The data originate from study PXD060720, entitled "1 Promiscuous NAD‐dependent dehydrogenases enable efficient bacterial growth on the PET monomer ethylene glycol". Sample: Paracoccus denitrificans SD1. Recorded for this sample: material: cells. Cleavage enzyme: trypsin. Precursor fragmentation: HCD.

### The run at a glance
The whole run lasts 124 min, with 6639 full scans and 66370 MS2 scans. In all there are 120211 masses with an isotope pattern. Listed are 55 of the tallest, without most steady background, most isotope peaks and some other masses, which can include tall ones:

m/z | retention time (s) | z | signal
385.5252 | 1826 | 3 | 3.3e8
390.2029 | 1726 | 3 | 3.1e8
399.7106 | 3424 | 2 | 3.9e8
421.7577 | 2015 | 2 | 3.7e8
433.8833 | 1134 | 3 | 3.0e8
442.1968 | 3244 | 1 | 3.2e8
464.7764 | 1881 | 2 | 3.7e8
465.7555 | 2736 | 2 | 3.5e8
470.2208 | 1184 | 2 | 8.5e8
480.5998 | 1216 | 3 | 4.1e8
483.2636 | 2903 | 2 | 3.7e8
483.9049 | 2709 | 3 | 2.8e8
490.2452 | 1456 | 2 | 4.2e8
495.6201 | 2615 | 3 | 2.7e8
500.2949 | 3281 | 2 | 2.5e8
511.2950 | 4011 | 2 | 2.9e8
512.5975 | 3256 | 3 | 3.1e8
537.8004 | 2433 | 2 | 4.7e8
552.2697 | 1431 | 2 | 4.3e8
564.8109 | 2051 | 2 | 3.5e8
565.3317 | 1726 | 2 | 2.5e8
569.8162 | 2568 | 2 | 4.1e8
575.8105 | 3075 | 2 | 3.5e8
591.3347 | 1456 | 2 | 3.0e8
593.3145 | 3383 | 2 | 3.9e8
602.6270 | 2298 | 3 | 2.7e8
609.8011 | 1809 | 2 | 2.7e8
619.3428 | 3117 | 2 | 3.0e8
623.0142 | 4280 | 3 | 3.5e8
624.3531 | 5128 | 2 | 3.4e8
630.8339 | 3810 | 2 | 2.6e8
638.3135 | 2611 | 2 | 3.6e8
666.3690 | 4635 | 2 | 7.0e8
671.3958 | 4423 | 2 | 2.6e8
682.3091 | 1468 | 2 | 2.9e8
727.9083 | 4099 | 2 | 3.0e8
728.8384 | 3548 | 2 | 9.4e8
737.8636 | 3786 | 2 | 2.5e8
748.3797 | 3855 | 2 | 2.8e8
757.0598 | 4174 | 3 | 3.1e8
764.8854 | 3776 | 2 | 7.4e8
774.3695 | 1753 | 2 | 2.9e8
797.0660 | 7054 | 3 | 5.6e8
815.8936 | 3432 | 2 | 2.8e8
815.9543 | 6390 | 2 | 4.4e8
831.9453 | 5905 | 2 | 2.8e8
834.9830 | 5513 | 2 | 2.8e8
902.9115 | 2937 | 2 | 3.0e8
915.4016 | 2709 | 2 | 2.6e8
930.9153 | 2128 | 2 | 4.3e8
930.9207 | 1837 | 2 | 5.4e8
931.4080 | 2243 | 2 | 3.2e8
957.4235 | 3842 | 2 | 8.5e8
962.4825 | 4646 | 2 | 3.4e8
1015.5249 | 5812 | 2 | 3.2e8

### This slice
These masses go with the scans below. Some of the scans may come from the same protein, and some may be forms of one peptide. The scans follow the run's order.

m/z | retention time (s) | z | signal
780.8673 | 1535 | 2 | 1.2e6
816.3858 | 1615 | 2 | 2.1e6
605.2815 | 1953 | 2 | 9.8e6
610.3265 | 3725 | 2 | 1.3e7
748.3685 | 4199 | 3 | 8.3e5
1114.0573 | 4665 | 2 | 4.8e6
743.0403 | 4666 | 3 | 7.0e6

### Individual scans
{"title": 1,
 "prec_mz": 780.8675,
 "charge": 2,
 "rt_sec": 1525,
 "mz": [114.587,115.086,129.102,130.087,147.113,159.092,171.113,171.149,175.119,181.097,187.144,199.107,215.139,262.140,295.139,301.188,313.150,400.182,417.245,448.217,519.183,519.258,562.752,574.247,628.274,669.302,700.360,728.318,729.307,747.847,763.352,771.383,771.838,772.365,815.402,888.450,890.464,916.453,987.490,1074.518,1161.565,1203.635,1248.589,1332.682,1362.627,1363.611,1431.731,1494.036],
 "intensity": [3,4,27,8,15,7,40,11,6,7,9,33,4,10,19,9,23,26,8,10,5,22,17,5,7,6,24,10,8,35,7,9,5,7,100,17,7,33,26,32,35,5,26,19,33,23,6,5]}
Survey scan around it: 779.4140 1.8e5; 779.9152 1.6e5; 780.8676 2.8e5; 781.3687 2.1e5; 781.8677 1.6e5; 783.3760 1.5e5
Annotated peaks: y1-H2O (129.102) | y1-NH3 (130.087) | y1 (147.113) | W immonium (159.092) | a2 (171.113) | b2-H2O (181.097) | b2 (199.107) | y2 (262.140) | b3-H2O (295.139) | b3 (313.150) | b4 (400.182) | y3 (448.217) | y4 (519.258) | b6 (574.247) | internal-PAQAWD (669.302) | b8-H2O (728.318) | b8-NH3 (729.307) | y7 (815.402) | y8 (916.453) | y9 (987.490) | y10 (1074.518) | y11 (1161.565) | y12 (1248.589) | y13 (1362.627)
Proposed peptides:
- PTNSSSATPAQAWDK	99%

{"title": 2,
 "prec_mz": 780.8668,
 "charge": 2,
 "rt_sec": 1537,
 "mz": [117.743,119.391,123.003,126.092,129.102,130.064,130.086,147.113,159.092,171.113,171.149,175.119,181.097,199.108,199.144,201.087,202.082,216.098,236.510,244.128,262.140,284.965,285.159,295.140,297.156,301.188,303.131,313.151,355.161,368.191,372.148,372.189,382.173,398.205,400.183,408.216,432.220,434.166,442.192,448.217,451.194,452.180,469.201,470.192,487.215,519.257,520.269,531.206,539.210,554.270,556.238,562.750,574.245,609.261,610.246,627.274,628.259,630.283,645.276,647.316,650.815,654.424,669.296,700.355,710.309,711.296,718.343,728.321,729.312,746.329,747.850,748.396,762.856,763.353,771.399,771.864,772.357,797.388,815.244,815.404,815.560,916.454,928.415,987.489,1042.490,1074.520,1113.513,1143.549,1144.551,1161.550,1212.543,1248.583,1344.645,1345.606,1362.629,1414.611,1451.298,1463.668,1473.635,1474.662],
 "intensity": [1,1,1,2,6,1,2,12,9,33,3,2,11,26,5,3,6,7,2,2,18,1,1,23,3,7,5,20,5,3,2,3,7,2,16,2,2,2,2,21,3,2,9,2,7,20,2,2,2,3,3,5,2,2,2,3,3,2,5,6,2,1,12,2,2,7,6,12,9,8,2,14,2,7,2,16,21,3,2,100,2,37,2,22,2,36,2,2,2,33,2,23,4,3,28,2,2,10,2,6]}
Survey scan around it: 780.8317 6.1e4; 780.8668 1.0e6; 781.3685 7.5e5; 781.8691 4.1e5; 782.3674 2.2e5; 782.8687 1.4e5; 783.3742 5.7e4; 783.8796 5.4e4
The same precursor as scan 1 and at about the same time. Recurring here: that scan's y4, y7, y8, y9, y10, y11, y12 and y13.
Annotated peaks: y1-H2O (129.102) | y1-NH3 (130.086) | y1 (147.113) | W immonium (159.092) | a2 (171.113) | b2-H2O (181.097) | b2 (199.108) | internal-NS (202.082) | internal-TN (216.098) | y2-H2O (244.128) | y2 (262.140) | a3 (285.159) | b3-H2O (295.140) | internal-PAQ (297.156) | internal-TNS (303.131) | b3 (313.151) | internal-PAQA (368.191) | a4 (372.189) | b4-H2O (382.173) | internal-TPAQ (398.205) | b4 (400.183) | y3 (448.217) | b5-H2O (469.201) | b5-NH3 (470.192) | b5 (487.215) | y4 (519.257) | internal-PAQAW (554.270) | b6-H2O (556.238) | b6 (574.245) | b7-H2O (627.274) | b7-NH3 (628.259) | y5-NH3 (630.283) | b7 (645.276) | y5 (647.316) | internal-PAQAWD (669.296) | y6 (718.343) | b8-H2O (728.321) | b8-NH3 (729.312) | b8 (746.329) | precursor-H2O++ (771.864) | precursor-NH3++ (772.357) | y7-H2O (797.388) | y7 (815.404) | y8 (916.454) | y9 (987.489) | b11 (1042.490) | y10 (1074.520) | b12 (1113.513) | y11-H2O (1143.549) | y11-H2O M+1 (1144.551) | y11 (1161.550) | y12 (1248.583) | y13-NH3 (1345.606) | y13 (1362.629) | b14 (1414.611) | y14 (1463.668)
Proposed peptides:
- PTNSSSATPAQAWDK	99%

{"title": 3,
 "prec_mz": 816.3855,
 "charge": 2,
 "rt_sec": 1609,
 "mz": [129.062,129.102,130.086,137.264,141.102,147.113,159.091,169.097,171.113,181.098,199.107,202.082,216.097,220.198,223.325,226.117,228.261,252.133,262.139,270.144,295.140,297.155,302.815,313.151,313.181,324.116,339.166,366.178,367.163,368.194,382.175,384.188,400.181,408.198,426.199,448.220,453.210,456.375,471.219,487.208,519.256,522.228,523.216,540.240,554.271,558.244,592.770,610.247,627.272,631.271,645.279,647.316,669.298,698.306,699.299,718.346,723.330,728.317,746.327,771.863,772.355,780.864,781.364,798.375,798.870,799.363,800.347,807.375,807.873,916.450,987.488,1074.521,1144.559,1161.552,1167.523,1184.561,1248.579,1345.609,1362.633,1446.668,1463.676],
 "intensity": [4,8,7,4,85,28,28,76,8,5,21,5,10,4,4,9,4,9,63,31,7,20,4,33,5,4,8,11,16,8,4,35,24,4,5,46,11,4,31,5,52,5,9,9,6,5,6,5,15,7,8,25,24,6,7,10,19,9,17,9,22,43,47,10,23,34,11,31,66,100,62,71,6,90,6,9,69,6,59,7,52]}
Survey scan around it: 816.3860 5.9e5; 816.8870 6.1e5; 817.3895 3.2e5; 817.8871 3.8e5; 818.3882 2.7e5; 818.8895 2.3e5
Compared with scan 1, the neutral mass is about 71.04 Da heavier. The peaks in common include scan 1's y3, y4, y8, y9, y10, y11, y12 and y13. Shifted by that mass: scan 1's b2 to 270.144 (b3 here), b3 to 384.188 (b4 here), b4 to 471.219 (b5 here), b6 to 645.279 (b7 here).
Annotated peaks: y1-H2O (129.102) | y1-NH3 (130.086) | a2 (141.102) | y1 (147.113) | W immonium (159.091) | b2 (169.097) | internal-PT-CO (171.113) | internal-PT-H2O (181.098) | internal-PT (199.107) | internal-NS (202.082) | internal-TN (216.097) | b3-H2O (252.133) | y2 (262.139) | b3 (270.144) | internal-PTN-H2O (295.140) | internal-PAQ (297.155) | internal-PTN (313.151) | b4-H2O (366.178) | b4-NH3 (367.163) | internal-PAQA (368.194) | b4 (384.188) | internal-PTNS (400.181) | y3 (448.220) | b5-H2O (453.210) | b5 (471.219) | y4 (519.256) | b6-H2O (540.240) | internal-PAQAW (554.271) | b6 (558.244) | b7-H2O (627.272) | b7 (645.279) | y5 (647.316) | internal-PAQAWD (669.298) | b8-H2O (698.306) | b8-NH3 (699.299) | y6 (718.346) | y14-H2O++ (723.330) | y15-H2O++ (771.863) | y15-NH3++ (772.355) | y15++ (780.864) | y15++ M+1 (781.364) | y7-NH3 (798.375) | b9-H2O (799.363) | b9-NH3 (800.347) | precursor-H2O++ (807.375) | precursor-NH3++ (807.873) | y8 (916.450) | y9 (987.488) | y10 (1074.521) | y11 (1161.552) | b13-NH3 (1167.523) | b13 (1184.561) | y12 (1248.579) | y13-NH3 (1345.609) | y13 (1362.633) | y14 (1463.676)
Proposed peptides:
- APTNSSSATPAQAWDK	99%

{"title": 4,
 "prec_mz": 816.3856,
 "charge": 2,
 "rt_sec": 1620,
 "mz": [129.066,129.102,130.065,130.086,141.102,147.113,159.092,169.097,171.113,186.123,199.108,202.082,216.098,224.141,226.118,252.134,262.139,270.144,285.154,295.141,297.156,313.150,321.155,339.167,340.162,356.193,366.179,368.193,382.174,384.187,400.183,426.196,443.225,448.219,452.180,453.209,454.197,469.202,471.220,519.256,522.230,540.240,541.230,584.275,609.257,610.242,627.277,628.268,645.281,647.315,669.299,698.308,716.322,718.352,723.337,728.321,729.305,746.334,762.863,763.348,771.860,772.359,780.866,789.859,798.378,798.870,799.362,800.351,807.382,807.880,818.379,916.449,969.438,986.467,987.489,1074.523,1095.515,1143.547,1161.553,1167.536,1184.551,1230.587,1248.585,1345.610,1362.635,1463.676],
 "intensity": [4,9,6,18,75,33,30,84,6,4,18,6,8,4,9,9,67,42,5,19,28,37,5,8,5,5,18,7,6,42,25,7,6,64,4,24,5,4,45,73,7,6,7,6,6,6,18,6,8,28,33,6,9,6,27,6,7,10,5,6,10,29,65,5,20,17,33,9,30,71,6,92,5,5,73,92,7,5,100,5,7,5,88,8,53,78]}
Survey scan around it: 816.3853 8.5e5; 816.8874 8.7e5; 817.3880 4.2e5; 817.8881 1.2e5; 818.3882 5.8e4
The same precursor as scan 3 and at about the same time. Shared peaks include that scan's y8, y9, y10, y11, y12, y13, y14 and y15++.
Annotated peaks: y1-H2O (129.102) | y1-NH3 (130.086) | a2 (141.102) | y1 (147.113) | W immonium (159.092) | b2 (169.097) | internal-PT-CO (171.113) | internal-PT (199.108) | internal-NS (202.082) | internal-TN (216.098) | b3-H2O (252.134) | y2 (262.139) | b3 (270.144) | internal-PTN-H2O (295.141) | internal-PAQ (297.156) | internal-PTN (313.150) | a4 (356.193) | b4-H2O (366.179) | internal-PAQA (368.193) | b4 (384.187) | internal-PTNS (400.183) | a5 (443.225) | y3 (448.219) | b5-H2O (453.209) | b5-NH3 (454.197) | b5 (471.220) | y4 (519.256) | b6-H2O (540.240) | b6-NH3 (541.230) | b7-H2O (627.277) | b7 (645.281) | y5 (647.315) | internal-PAQAWD (669.299) | b8-H2O (698.308) | b8 (716.322) | y6 (718.352) | y14-H2O++ (723.337) | y15-H2O++ (771.860) | y15-NH3++ (772.359) | y15++ (780.866) | y7-NH3 (798.378) | b9-H2O (799.362) | precursor-H2O++ (807.382) | precursor-NH3++ (807.880) | y8 (916.449) | y9 (987.489) | y10 (1074.523) | b12-H2O (1095.515) | y11-H2O (1143.547) | y11 (1161.553) | b13-NH3 (1167.536) | b13 (1184.551) | y12 (1248.585) | y13-NH3 (1345.610) | y13 (1362.635) | y14 (1463.676)
Proposed peptides:
- APTNSSSATPAQAWDK	99%

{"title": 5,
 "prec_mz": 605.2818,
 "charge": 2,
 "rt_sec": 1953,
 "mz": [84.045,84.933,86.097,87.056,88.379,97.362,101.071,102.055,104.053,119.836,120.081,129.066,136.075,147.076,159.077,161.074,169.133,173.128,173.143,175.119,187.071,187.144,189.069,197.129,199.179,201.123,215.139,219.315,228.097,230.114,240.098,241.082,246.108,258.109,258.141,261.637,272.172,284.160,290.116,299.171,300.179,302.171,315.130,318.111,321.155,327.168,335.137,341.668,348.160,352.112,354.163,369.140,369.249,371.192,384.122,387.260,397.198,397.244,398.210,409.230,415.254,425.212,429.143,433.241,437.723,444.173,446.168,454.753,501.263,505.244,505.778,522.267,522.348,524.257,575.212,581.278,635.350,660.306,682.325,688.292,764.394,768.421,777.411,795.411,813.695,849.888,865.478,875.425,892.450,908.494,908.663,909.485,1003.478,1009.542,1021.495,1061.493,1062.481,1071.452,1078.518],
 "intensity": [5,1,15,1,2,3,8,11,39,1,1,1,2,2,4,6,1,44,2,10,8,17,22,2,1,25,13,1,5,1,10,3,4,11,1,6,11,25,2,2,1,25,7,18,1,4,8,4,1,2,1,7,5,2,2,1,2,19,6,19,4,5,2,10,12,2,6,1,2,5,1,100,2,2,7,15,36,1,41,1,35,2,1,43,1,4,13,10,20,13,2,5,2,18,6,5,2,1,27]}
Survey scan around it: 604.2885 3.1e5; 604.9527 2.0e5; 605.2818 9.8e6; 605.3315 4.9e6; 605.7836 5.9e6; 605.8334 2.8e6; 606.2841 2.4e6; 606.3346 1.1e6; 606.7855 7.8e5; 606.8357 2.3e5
Annotated peaks: E-H2O immonium (84.045) | L/I immonium (86.097) | Q immonium (101.071) | E immonium (102.055) | M immonium (104.053) | Y immonium (136.075) | internal-GE-CO (159.077) | a2 (161.074) | y1 (175.119) | internal-GE (187.071) | b2 (189.069) | internal-EQ-CO (230.114) | internal-EQ-H2O (240.098) | internal-EQ (258.109) | a3 (290.116) | internal-GEQ (315.130) | b3 (318.111) | y2-NH3 (321.155) | internal-QEL (371.192) | y3 (425.212) | b4-NH3 (429.143) | y7-H2O++ (437.723) | internal-GEQE (444.173) | b4 (446.168) | y4-NH3 (505.244) | y4 (522.267) | b5 (575.212) | y5 (635.350) | b6 (688.292) | y6 (764.394) | y7-NH3 (875.425) | y7 (892.450) | y8-H2O (1003.478) | y8 (1021.495) | y9-NH3 (1061.493) | y9 (1078.518)
Proposed peptides:
- MGEQELPSYR	99%
Probably mixed in: SITIITGDHPR [z=2] - b2 (201.123) | y2 (272.172) | b3 (302.171) | y3 (409.230) | b4 (415.254) | y4 (524.257) | y5 (581.278) | y6 (682.325) | y7 (795.411) | y8 (908.494) | y9 (1009.542)

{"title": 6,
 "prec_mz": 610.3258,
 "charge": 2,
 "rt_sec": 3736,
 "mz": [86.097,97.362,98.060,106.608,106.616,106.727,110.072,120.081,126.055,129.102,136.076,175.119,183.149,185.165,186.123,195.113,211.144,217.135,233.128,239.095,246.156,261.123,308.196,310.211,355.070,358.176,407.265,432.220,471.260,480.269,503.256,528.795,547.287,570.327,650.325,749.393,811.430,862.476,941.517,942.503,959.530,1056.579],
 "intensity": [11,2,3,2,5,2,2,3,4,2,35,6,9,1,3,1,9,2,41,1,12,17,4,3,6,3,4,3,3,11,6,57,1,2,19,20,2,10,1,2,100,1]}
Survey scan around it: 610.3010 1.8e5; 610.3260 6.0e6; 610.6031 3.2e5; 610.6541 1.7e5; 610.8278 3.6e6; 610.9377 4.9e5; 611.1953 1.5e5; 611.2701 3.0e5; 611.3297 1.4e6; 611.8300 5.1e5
Annotated peaks: L/I immonium (86.097) | F immonium (120.081) | Y immonium (136.076) | y1 (175.119) | internal-PL-CO (183.149) | internal-PP (195.113) | internal-PL (211.144) | a2 (233.128) | y2 (246.156) | b2 (261.123) | internal-PPL (308.196) | internal-PLV (310.211) | b3 (358.176) | internal-PPLV (407.265) | y4 (432.220) | b4 (471.260) | y9++ (480.269) | y5 (503.256) | y10++ (528.795) | b5 (570.327) | y6 (650.325) | y7 (749.393) | y8 (862.476) | y9-H2O (941.517) | y9-NH3 (942.503) | y9 (959.530) | y10 (1056.579)
Proposed peptides:
- YPPLVFAGEAR	99%

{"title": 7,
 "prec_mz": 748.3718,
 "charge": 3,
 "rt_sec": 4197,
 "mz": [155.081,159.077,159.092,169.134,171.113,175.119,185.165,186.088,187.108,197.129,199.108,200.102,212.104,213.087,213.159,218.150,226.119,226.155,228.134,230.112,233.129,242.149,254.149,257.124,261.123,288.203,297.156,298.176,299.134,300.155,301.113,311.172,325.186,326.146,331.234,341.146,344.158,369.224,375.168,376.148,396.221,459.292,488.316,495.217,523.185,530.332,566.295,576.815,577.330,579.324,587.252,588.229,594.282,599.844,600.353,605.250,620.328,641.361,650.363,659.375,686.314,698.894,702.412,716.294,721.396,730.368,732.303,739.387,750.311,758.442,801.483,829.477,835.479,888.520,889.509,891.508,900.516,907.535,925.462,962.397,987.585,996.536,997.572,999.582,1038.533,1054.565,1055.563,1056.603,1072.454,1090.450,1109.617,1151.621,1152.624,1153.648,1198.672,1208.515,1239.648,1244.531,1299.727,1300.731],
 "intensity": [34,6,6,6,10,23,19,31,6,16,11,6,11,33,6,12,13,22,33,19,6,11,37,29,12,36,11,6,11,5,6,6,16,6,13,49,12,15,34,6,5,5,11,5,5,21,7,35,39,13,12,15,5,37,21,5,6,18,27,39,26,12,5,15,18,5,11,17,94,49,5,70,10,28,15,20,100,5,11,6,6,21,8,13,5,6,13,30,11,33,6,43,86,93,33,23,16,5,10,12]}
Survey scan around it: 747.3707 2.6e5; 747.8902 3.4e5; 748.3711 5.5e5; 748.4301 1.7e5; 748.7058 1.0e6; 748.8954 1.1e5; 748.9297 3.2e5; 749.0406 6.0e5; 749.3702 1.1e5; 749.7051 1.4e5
Annotated peaks: y2 (218.150) | b2 (228.134) | internal-VAA (242.149) | internal-PGV (254.149) | internal-AVE (300.155) | b3-CH4SO (311.172) | internal-PGVA (325.186) | y3 (331.234) | internal-PDQ (341.146) | b3 (375.168) | internal-PDY (376.148) | internal-PGVAA (396.221) | y4 (459.292) | internal-PDQPG (495.217) | internal-M[Oxidation]PDY (523.185) | y5 (530.332) | y12++ (577.330) | b5 (587.252) | internal-PDYPD (588.229) | y13++ (641.361) | y6 (659.375) | b6-CH4SO (686.314) | internal-PDYPDQ (716.294) | b6-H2O (732.303) | b6 (750.311) | y7 (758.442) | y8 (829.477) | y9 (900.516) | b8 (962.397) | y10 (999.582) | y11 (1056.603) | b9-H2O (1072.454) | b9 (1090.450) | y12 (1153.648) | b11 (1244.531)
Proposed peptides:
- VQM[Oxidation]PDYPDQPGVAAVEAQLAK	99%

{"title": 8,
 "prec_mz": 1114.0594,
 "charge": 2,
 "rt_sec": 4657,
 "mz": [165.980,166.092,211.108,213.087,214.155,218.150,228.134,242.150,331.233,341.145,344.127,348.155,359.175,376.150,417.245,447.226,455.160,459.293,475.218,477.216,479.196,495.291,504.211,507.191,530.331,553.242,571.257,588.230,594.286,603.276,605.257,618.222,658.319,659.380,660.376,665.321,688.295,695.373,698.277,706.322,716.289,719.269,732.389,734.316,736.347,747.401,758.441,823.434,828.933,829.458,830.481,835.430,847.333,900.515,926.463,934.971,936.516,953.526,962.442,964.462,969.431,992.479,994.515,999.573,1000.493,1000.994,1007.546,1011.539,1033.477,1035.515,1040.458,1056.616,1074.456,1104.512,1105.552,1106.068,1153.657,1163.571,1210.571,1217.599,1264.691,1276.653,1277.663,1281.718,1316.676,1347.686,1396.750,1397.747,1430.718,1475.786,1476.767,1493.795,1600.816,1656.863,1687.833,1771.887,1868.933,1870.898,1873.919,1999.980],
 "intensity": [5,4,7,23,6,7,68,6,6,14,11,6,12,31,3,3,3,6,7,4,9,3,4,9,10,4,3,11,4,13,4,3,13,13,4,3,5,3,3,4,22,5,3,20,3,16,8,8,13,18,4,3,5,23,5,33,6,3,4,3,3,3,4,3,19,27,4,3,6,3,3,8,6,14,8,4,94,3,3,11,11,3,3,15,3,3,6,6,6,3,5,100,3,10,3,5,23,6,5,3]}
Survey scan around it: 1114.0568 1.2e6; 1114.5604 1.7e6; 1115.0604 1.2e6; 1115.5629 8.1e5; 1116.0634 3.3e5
Against scan 7, the neutral mass is about 15.99 Da lighter. Recurring here: scan 7's y2, y3, y4, y5, y7, y9, y10 and y12. Shifted by that mass: scan 7's b3 to 359.175, b5 to 571.257, b6 to 734.316, b9 to 1074.456.
Annotated peaks: b2-NH3 (211.108) | internal-PD (213.087) | y2 (218.150) | b2 (228.134) | y3 (331.233) | internal-PDQ (341.145) | internal-MPD (344.127) | b3 (359.175) | internal-PDY (376.150) | y4 (459.293) | internal-PGVAAV (495.291) | internal-YPDQ (504.211) | internal-MPDY (507.191) | y5 (530.331) | b5-H2O (553.242) | b5 (571.257) | internal-PDYPD (588.230) | internal-PDQPGV (594.286) | a6 (706.322) | internal-PDYPDQ (716.289) | b6 (734.316) | y15++ (747.401) | y7 (758.441) | y16++ (828.933) | y9 (900.515) | y18-NH3++ (926.463) | y18++ (934.971) | y10 (999.573) | y19++ (1000.493) | y19++ M+1 (1000.994) | b9 (1074.456) | precursor-NH3++ (1105.552) | y12 (1153.657) | y13-NH3 (1264.691) | y13 (1281.718) | y14 (1396.750) | y14 M+1 (1397.747) | y15-H2O (1475.786) | y15-NH3 (1476.767) | y15 (1493.795) | y16 (1656.863) | y17 (1771.887) | y18 (1868.933) | y19 (1999.980)
Proposed peptides:
- VQMPDYPDQPGVAAVEAQLAK	99%
Probably mixed in: QIIGESGLNVIAADDLSDAAQK [z=2] - b2 (242.150) | y4 (417.245) | y7 (732.389) | y9 (962.442) | y10 (1033.477) | y11 (1104.512) | y12 (1217.599) | y13 (1316.676) | y14 (1430.718) | y16 (1600.816) | y19 (1873.919)

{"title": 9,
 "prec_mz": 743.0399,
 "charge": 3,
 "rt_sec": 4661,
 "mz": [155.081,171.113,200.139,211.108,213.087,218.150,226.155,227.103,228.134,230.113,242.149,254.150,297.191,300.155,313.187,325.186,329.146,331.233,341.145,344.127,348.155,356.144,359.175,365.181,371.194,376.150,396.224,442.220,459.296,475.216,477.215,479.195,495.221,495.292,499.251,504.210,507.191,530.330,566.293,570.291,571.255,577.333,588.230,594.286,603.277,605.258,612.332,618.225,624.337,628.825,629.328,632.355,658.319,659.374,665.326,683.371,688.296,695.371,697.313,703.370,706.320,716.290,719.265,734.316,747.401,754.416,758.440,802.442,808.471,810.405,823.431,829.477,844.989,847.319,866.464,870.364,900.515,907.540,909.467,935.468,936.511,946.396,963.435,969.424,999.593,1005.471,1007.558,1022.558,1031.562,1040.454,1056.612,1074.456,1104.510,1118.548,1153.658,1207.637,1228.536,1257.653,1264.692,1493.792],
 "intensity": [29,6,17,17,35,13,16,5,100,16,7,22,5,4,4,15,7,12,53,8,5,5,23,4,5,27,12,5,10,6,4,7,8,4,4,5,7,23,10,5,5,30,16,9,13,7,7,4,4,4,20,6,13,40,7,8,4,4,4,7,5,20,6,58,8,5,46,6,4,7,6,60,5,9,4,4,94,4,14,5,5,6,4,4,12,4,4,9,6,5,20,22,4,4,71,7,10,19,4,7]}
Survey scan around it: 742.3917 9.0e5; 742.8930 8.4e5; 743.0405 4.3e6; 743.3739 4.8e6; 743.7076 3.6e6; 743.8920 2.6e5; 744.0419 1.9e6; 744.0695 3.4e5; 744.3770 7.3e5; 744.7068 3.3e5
The same neutral mass as scan 8, in a different charge state and at about the same time. Recurring here: scan 8's y3, y4, y5, y7, y9, y12, y15 and y15++.
Annotated peaks: internal-PG (155.081) | internal-VA (171.113) | a2 (200.139) | b2-NH3 (211.108) | internal-PD (213.087) | y2 (218.150) | b2 (228.134) | internal-QL (242.149) | internal-PGV (254.150) | internal-AVE (300.155) | internal-AQL (313.187) | internal-PGVA (325.186) | internal-EAQ (329.146) | y3 (331.233) | internal-PDQ (341.145) | internal-MPD (344.127) | b3 (359.175) | internal-AAVE (371.194) | internal-PDY (376.150) | internal-PGVAA (396.224) | y4 (459.296) | internal-PDQPG (495.221) | internal-PGVAAV (495.292) | internal-YPDQ (504.210) | internal-MPDY (507.191) | y5 (530.330) | b5 (571.255) | y12++ (577.333) | internal-PDYPD (588.230) | internal-PDQPGV (594.286) | y13-H2O++ (632.355) | y6 (659.374) | a6 (706.320) | internal-PDYPDQ (716.290) | b6 (734.316) | y15++ (747.401) | y7 (758.440) | y8 (829.477) | y9 (900.515) | b8 (946.396) | y11 (1056.612) | b9 (1074.456) | y12 (1153.658) | b11 (1228.536) | y13-NH3 (1264.692) | y15 (1493.792)
Proposed peptides:
- VQMPDYPDQPGVAAVEAQLAK	99%

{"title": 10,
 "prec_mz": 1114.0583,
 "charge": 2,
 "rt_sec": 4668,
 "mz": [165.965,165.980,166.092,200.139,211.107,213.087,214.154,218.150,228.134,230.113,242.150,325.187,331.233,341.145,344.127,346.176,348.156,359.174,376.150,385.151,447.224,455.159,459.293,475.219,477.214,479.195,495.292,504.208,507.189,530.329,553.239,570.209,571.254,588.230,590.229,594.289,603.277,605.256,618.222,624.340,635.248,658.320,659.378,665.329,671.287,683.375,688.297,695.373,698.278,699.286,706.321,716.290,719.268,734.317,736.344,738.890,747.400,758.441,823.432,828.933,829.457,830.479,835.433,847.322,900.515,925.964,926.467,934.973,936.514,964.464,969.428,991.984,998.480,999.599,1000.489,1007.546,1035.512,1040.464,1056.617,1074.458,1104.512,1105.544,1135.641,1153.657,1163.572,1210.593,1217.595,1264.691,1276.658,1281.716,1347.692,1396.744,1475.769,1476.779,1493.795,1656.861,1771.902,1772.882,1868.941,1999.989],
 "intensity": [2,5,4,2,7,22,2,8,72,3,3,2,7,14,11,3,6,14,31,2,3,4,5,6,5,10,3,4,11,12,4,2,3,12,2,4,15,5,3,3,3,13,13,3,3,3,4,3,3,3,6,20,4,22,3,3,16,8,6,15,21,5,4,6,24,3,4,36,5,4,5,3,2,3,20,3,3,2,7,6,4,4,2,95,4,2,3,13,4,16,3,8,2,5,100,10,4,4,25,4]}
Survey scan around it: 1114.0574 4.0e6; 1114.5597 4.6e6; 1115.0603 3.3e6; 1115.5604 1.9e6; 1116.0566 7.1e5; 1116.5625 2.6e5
Same precursor as scan 8 and at about the same time. Recurring here: that scan's y15, y15++, y16, y16++, y18, y18++, y19 and y19++.
Annotated peaks: a2 (200.139) | b2-NH3 (211.107) | internal-PD (213.087) | internal-QL-CO (214.154) | y2 (218.150) | b2 (228.134) | internal-QL (242.150) | internal-PGVA (325.187) | y3 (331.233) | internal-PDQ (341.145) | internal-MPD (344.127) | b3 (359.174) | internal-PDY (376.150) | y4 (459.293) | internal-PGVAAV (495.292) | internal-YPDQ (504.208) | internal-MPDY (507.189) | y5 (530.329) | b5-H2O (553.239) | b5 (571.254) | internal-PDYPD (588.230) | internal-PDQPGV (594.289) | y6 (659.378) | a6 (706.321) | internal-PDYPDQ (716.290) | b6 (734.317) | y15-NH3++ (738.890) | y15++ (747.400) | y7 (758.441) | y16++ (828.933) | y9 (900.515) | y18-H2O++ (925.964) | y18-NH3++ (926.467) | y18++ (934.973) | y19-NH3++ (991.984) | y19++ (1000.489) | b9 (1074.458) | precursor-NH3++ (1105.544) | y12-H2O (1135.641) | y12 (1153.657) | y13-NH3 (1264.691) | y13 (1281.716) | y14 (1396.744) | y15-NH3 (1476.779) | y15 (1493.795) | y16 (1656.861) | y18 (1868.941) | y19 (1999.989)
Proposed peptides:
- VQMPDYPDQPGVAAVEAQLAK	99%

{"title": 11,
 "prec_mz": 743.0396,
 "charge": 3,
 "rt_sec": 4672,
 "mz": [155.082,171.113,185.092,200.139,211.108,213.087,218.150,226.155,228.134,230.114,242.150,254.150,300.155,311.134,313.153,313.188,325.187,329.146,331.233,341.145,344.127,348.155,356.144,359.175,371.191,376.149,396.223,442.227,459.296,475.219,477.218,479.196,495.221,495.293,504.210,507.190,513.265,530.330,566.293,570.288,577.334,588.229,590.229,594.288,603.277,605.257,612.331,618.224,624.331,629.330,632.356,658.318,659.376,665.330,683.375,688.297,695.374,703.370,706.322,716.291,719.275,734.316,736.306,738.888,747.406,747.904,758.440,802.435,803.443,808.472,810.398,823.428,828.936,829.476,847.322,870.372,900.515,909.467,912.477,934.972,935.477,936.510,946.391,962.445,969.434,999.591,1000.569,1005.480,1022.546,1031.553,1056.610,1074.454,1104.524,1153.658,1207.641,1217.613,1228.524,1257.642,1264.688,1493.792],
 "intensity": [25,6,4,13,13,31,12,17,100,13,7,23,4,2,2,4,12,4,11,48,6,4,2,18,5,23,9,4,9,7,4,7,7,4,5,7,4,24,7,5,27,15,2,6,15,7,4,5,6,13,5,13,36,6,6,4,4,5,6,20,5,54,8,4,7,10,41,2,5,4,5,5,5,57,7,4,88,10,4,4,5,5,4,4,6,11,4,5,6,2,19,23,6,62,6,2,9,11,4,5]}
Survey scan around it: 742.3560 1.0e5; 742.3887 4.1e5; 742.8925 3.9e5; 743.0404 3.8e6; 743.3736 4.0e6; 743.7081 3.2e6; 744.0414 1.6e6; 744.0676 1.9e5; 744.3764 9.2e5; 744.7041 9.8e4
Same precursor as scan 9 and at about the same time. The peaks in common include that scan's y7, y8, y9, y11, y12, y12++, y15 and y15++.
Annotated peaks: internal-PG (155.082) | internal-VA (171.113) | internal-PD-CO (185.092) | a2 (200.139) | b2-NH3 (211.108) | internal-PD (213.087) | y2 (218.150) | b2 (228.134) | internal-QL (242.150) | internal-PGV (254.150) | internal-AVE (300.155) | internal-EAQ-H2O (311.134) | internal-AQL (313.188) | internal-PGVA (325.187) | internal-EAQ (329.146) | y3 (331.233) | internal-PDQ (341.145) | internal-MPD (344.127) | b3 (359.175) | internal-AAVE (371.191) | internal-PDY (376.149) | internal-PGVAA (396.223) | internal-EAQL (442.227) | y4 (459.296) | internal-PDQPG (495.221) | internal-PGVAAV (495.293) | internal-YPDQ (504.210) | internal-MPDY (507.190) | y5 (530.330) | y12++ (577.334) | internal-PDYPD (588.229) | internal-PDQPGV (594.288) | y13-H2O++ (632.356) | y6 (659.376) | a6 (706.322) | internal-PDYPDQ (716.291) | b6 (734.316) | y15-NH3++ (738.888) | y15++ (747.406) | y15++ M+1 (747.904) | y7 (758.440) | y16++ (828.936) | y8 (829.476) | y9 (900.515) | y18++ (934.972) | y18++ M+1 (935.477) | b8 (946.391) | y10 (999.591) | y11 (1056.610) | b9 (1074.454) | y12 (1153.658) | b11 (1228.524) | y13-NH3 (1264.688) | y15 (1493.792)
Proposed peptides:
- VQMPDYPDQPGVAAVEAQLAK	99%

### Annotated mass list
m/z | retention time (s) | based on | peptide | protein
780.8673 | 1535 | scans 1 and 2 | PTNSSSATPAQAWDK | Phospho-2-dehydro-3-deoxyheptonate aldolase (A1B906)
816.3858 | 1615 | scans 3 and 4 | APTNSSSATPAQAWDK | Phospho-2-dehydro-3-deoxyheptonate aldolase (A1B906)
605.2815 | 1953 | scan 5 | MGEQELPSYR | Phospho-2-dehydro-3-deoxyheptonate aldolase (A1B906)
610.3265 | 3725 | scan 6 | YPPLVFAGEAR | Phospho-2-dehydro-3-deoxyheptonate aldolase (A1B906)
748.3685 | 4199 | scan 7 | VQM[Oxidation]PDYPDQPGVAAVEAQLAK | Phospho-2-dehydro-3-deoxyheptonate aldolase (A1B906)
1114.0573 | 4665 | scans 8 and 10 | VQMPDYPDQPGVAAVEAQLAK | Phospho-2-dehydro-3-deoxyheptonate aldolase (A1B906)
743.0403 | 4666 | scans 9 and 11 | VQMPDYPDQPGVAAVEAQLAK | Phospho-2-dehydro-3-deoxyheptonate aldolase (A1B906)

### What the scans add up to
- Scans 1, 2, 3, 4, 5, 6, 7, 8, 9, 10 and 11: 5 peptides of Phospho-2-dehydro-3-deoxyheptonate aldolase (Pden_3934, A1B906). These scans cover residues 13-28, 37-68 and 145-154 of its 480 residues.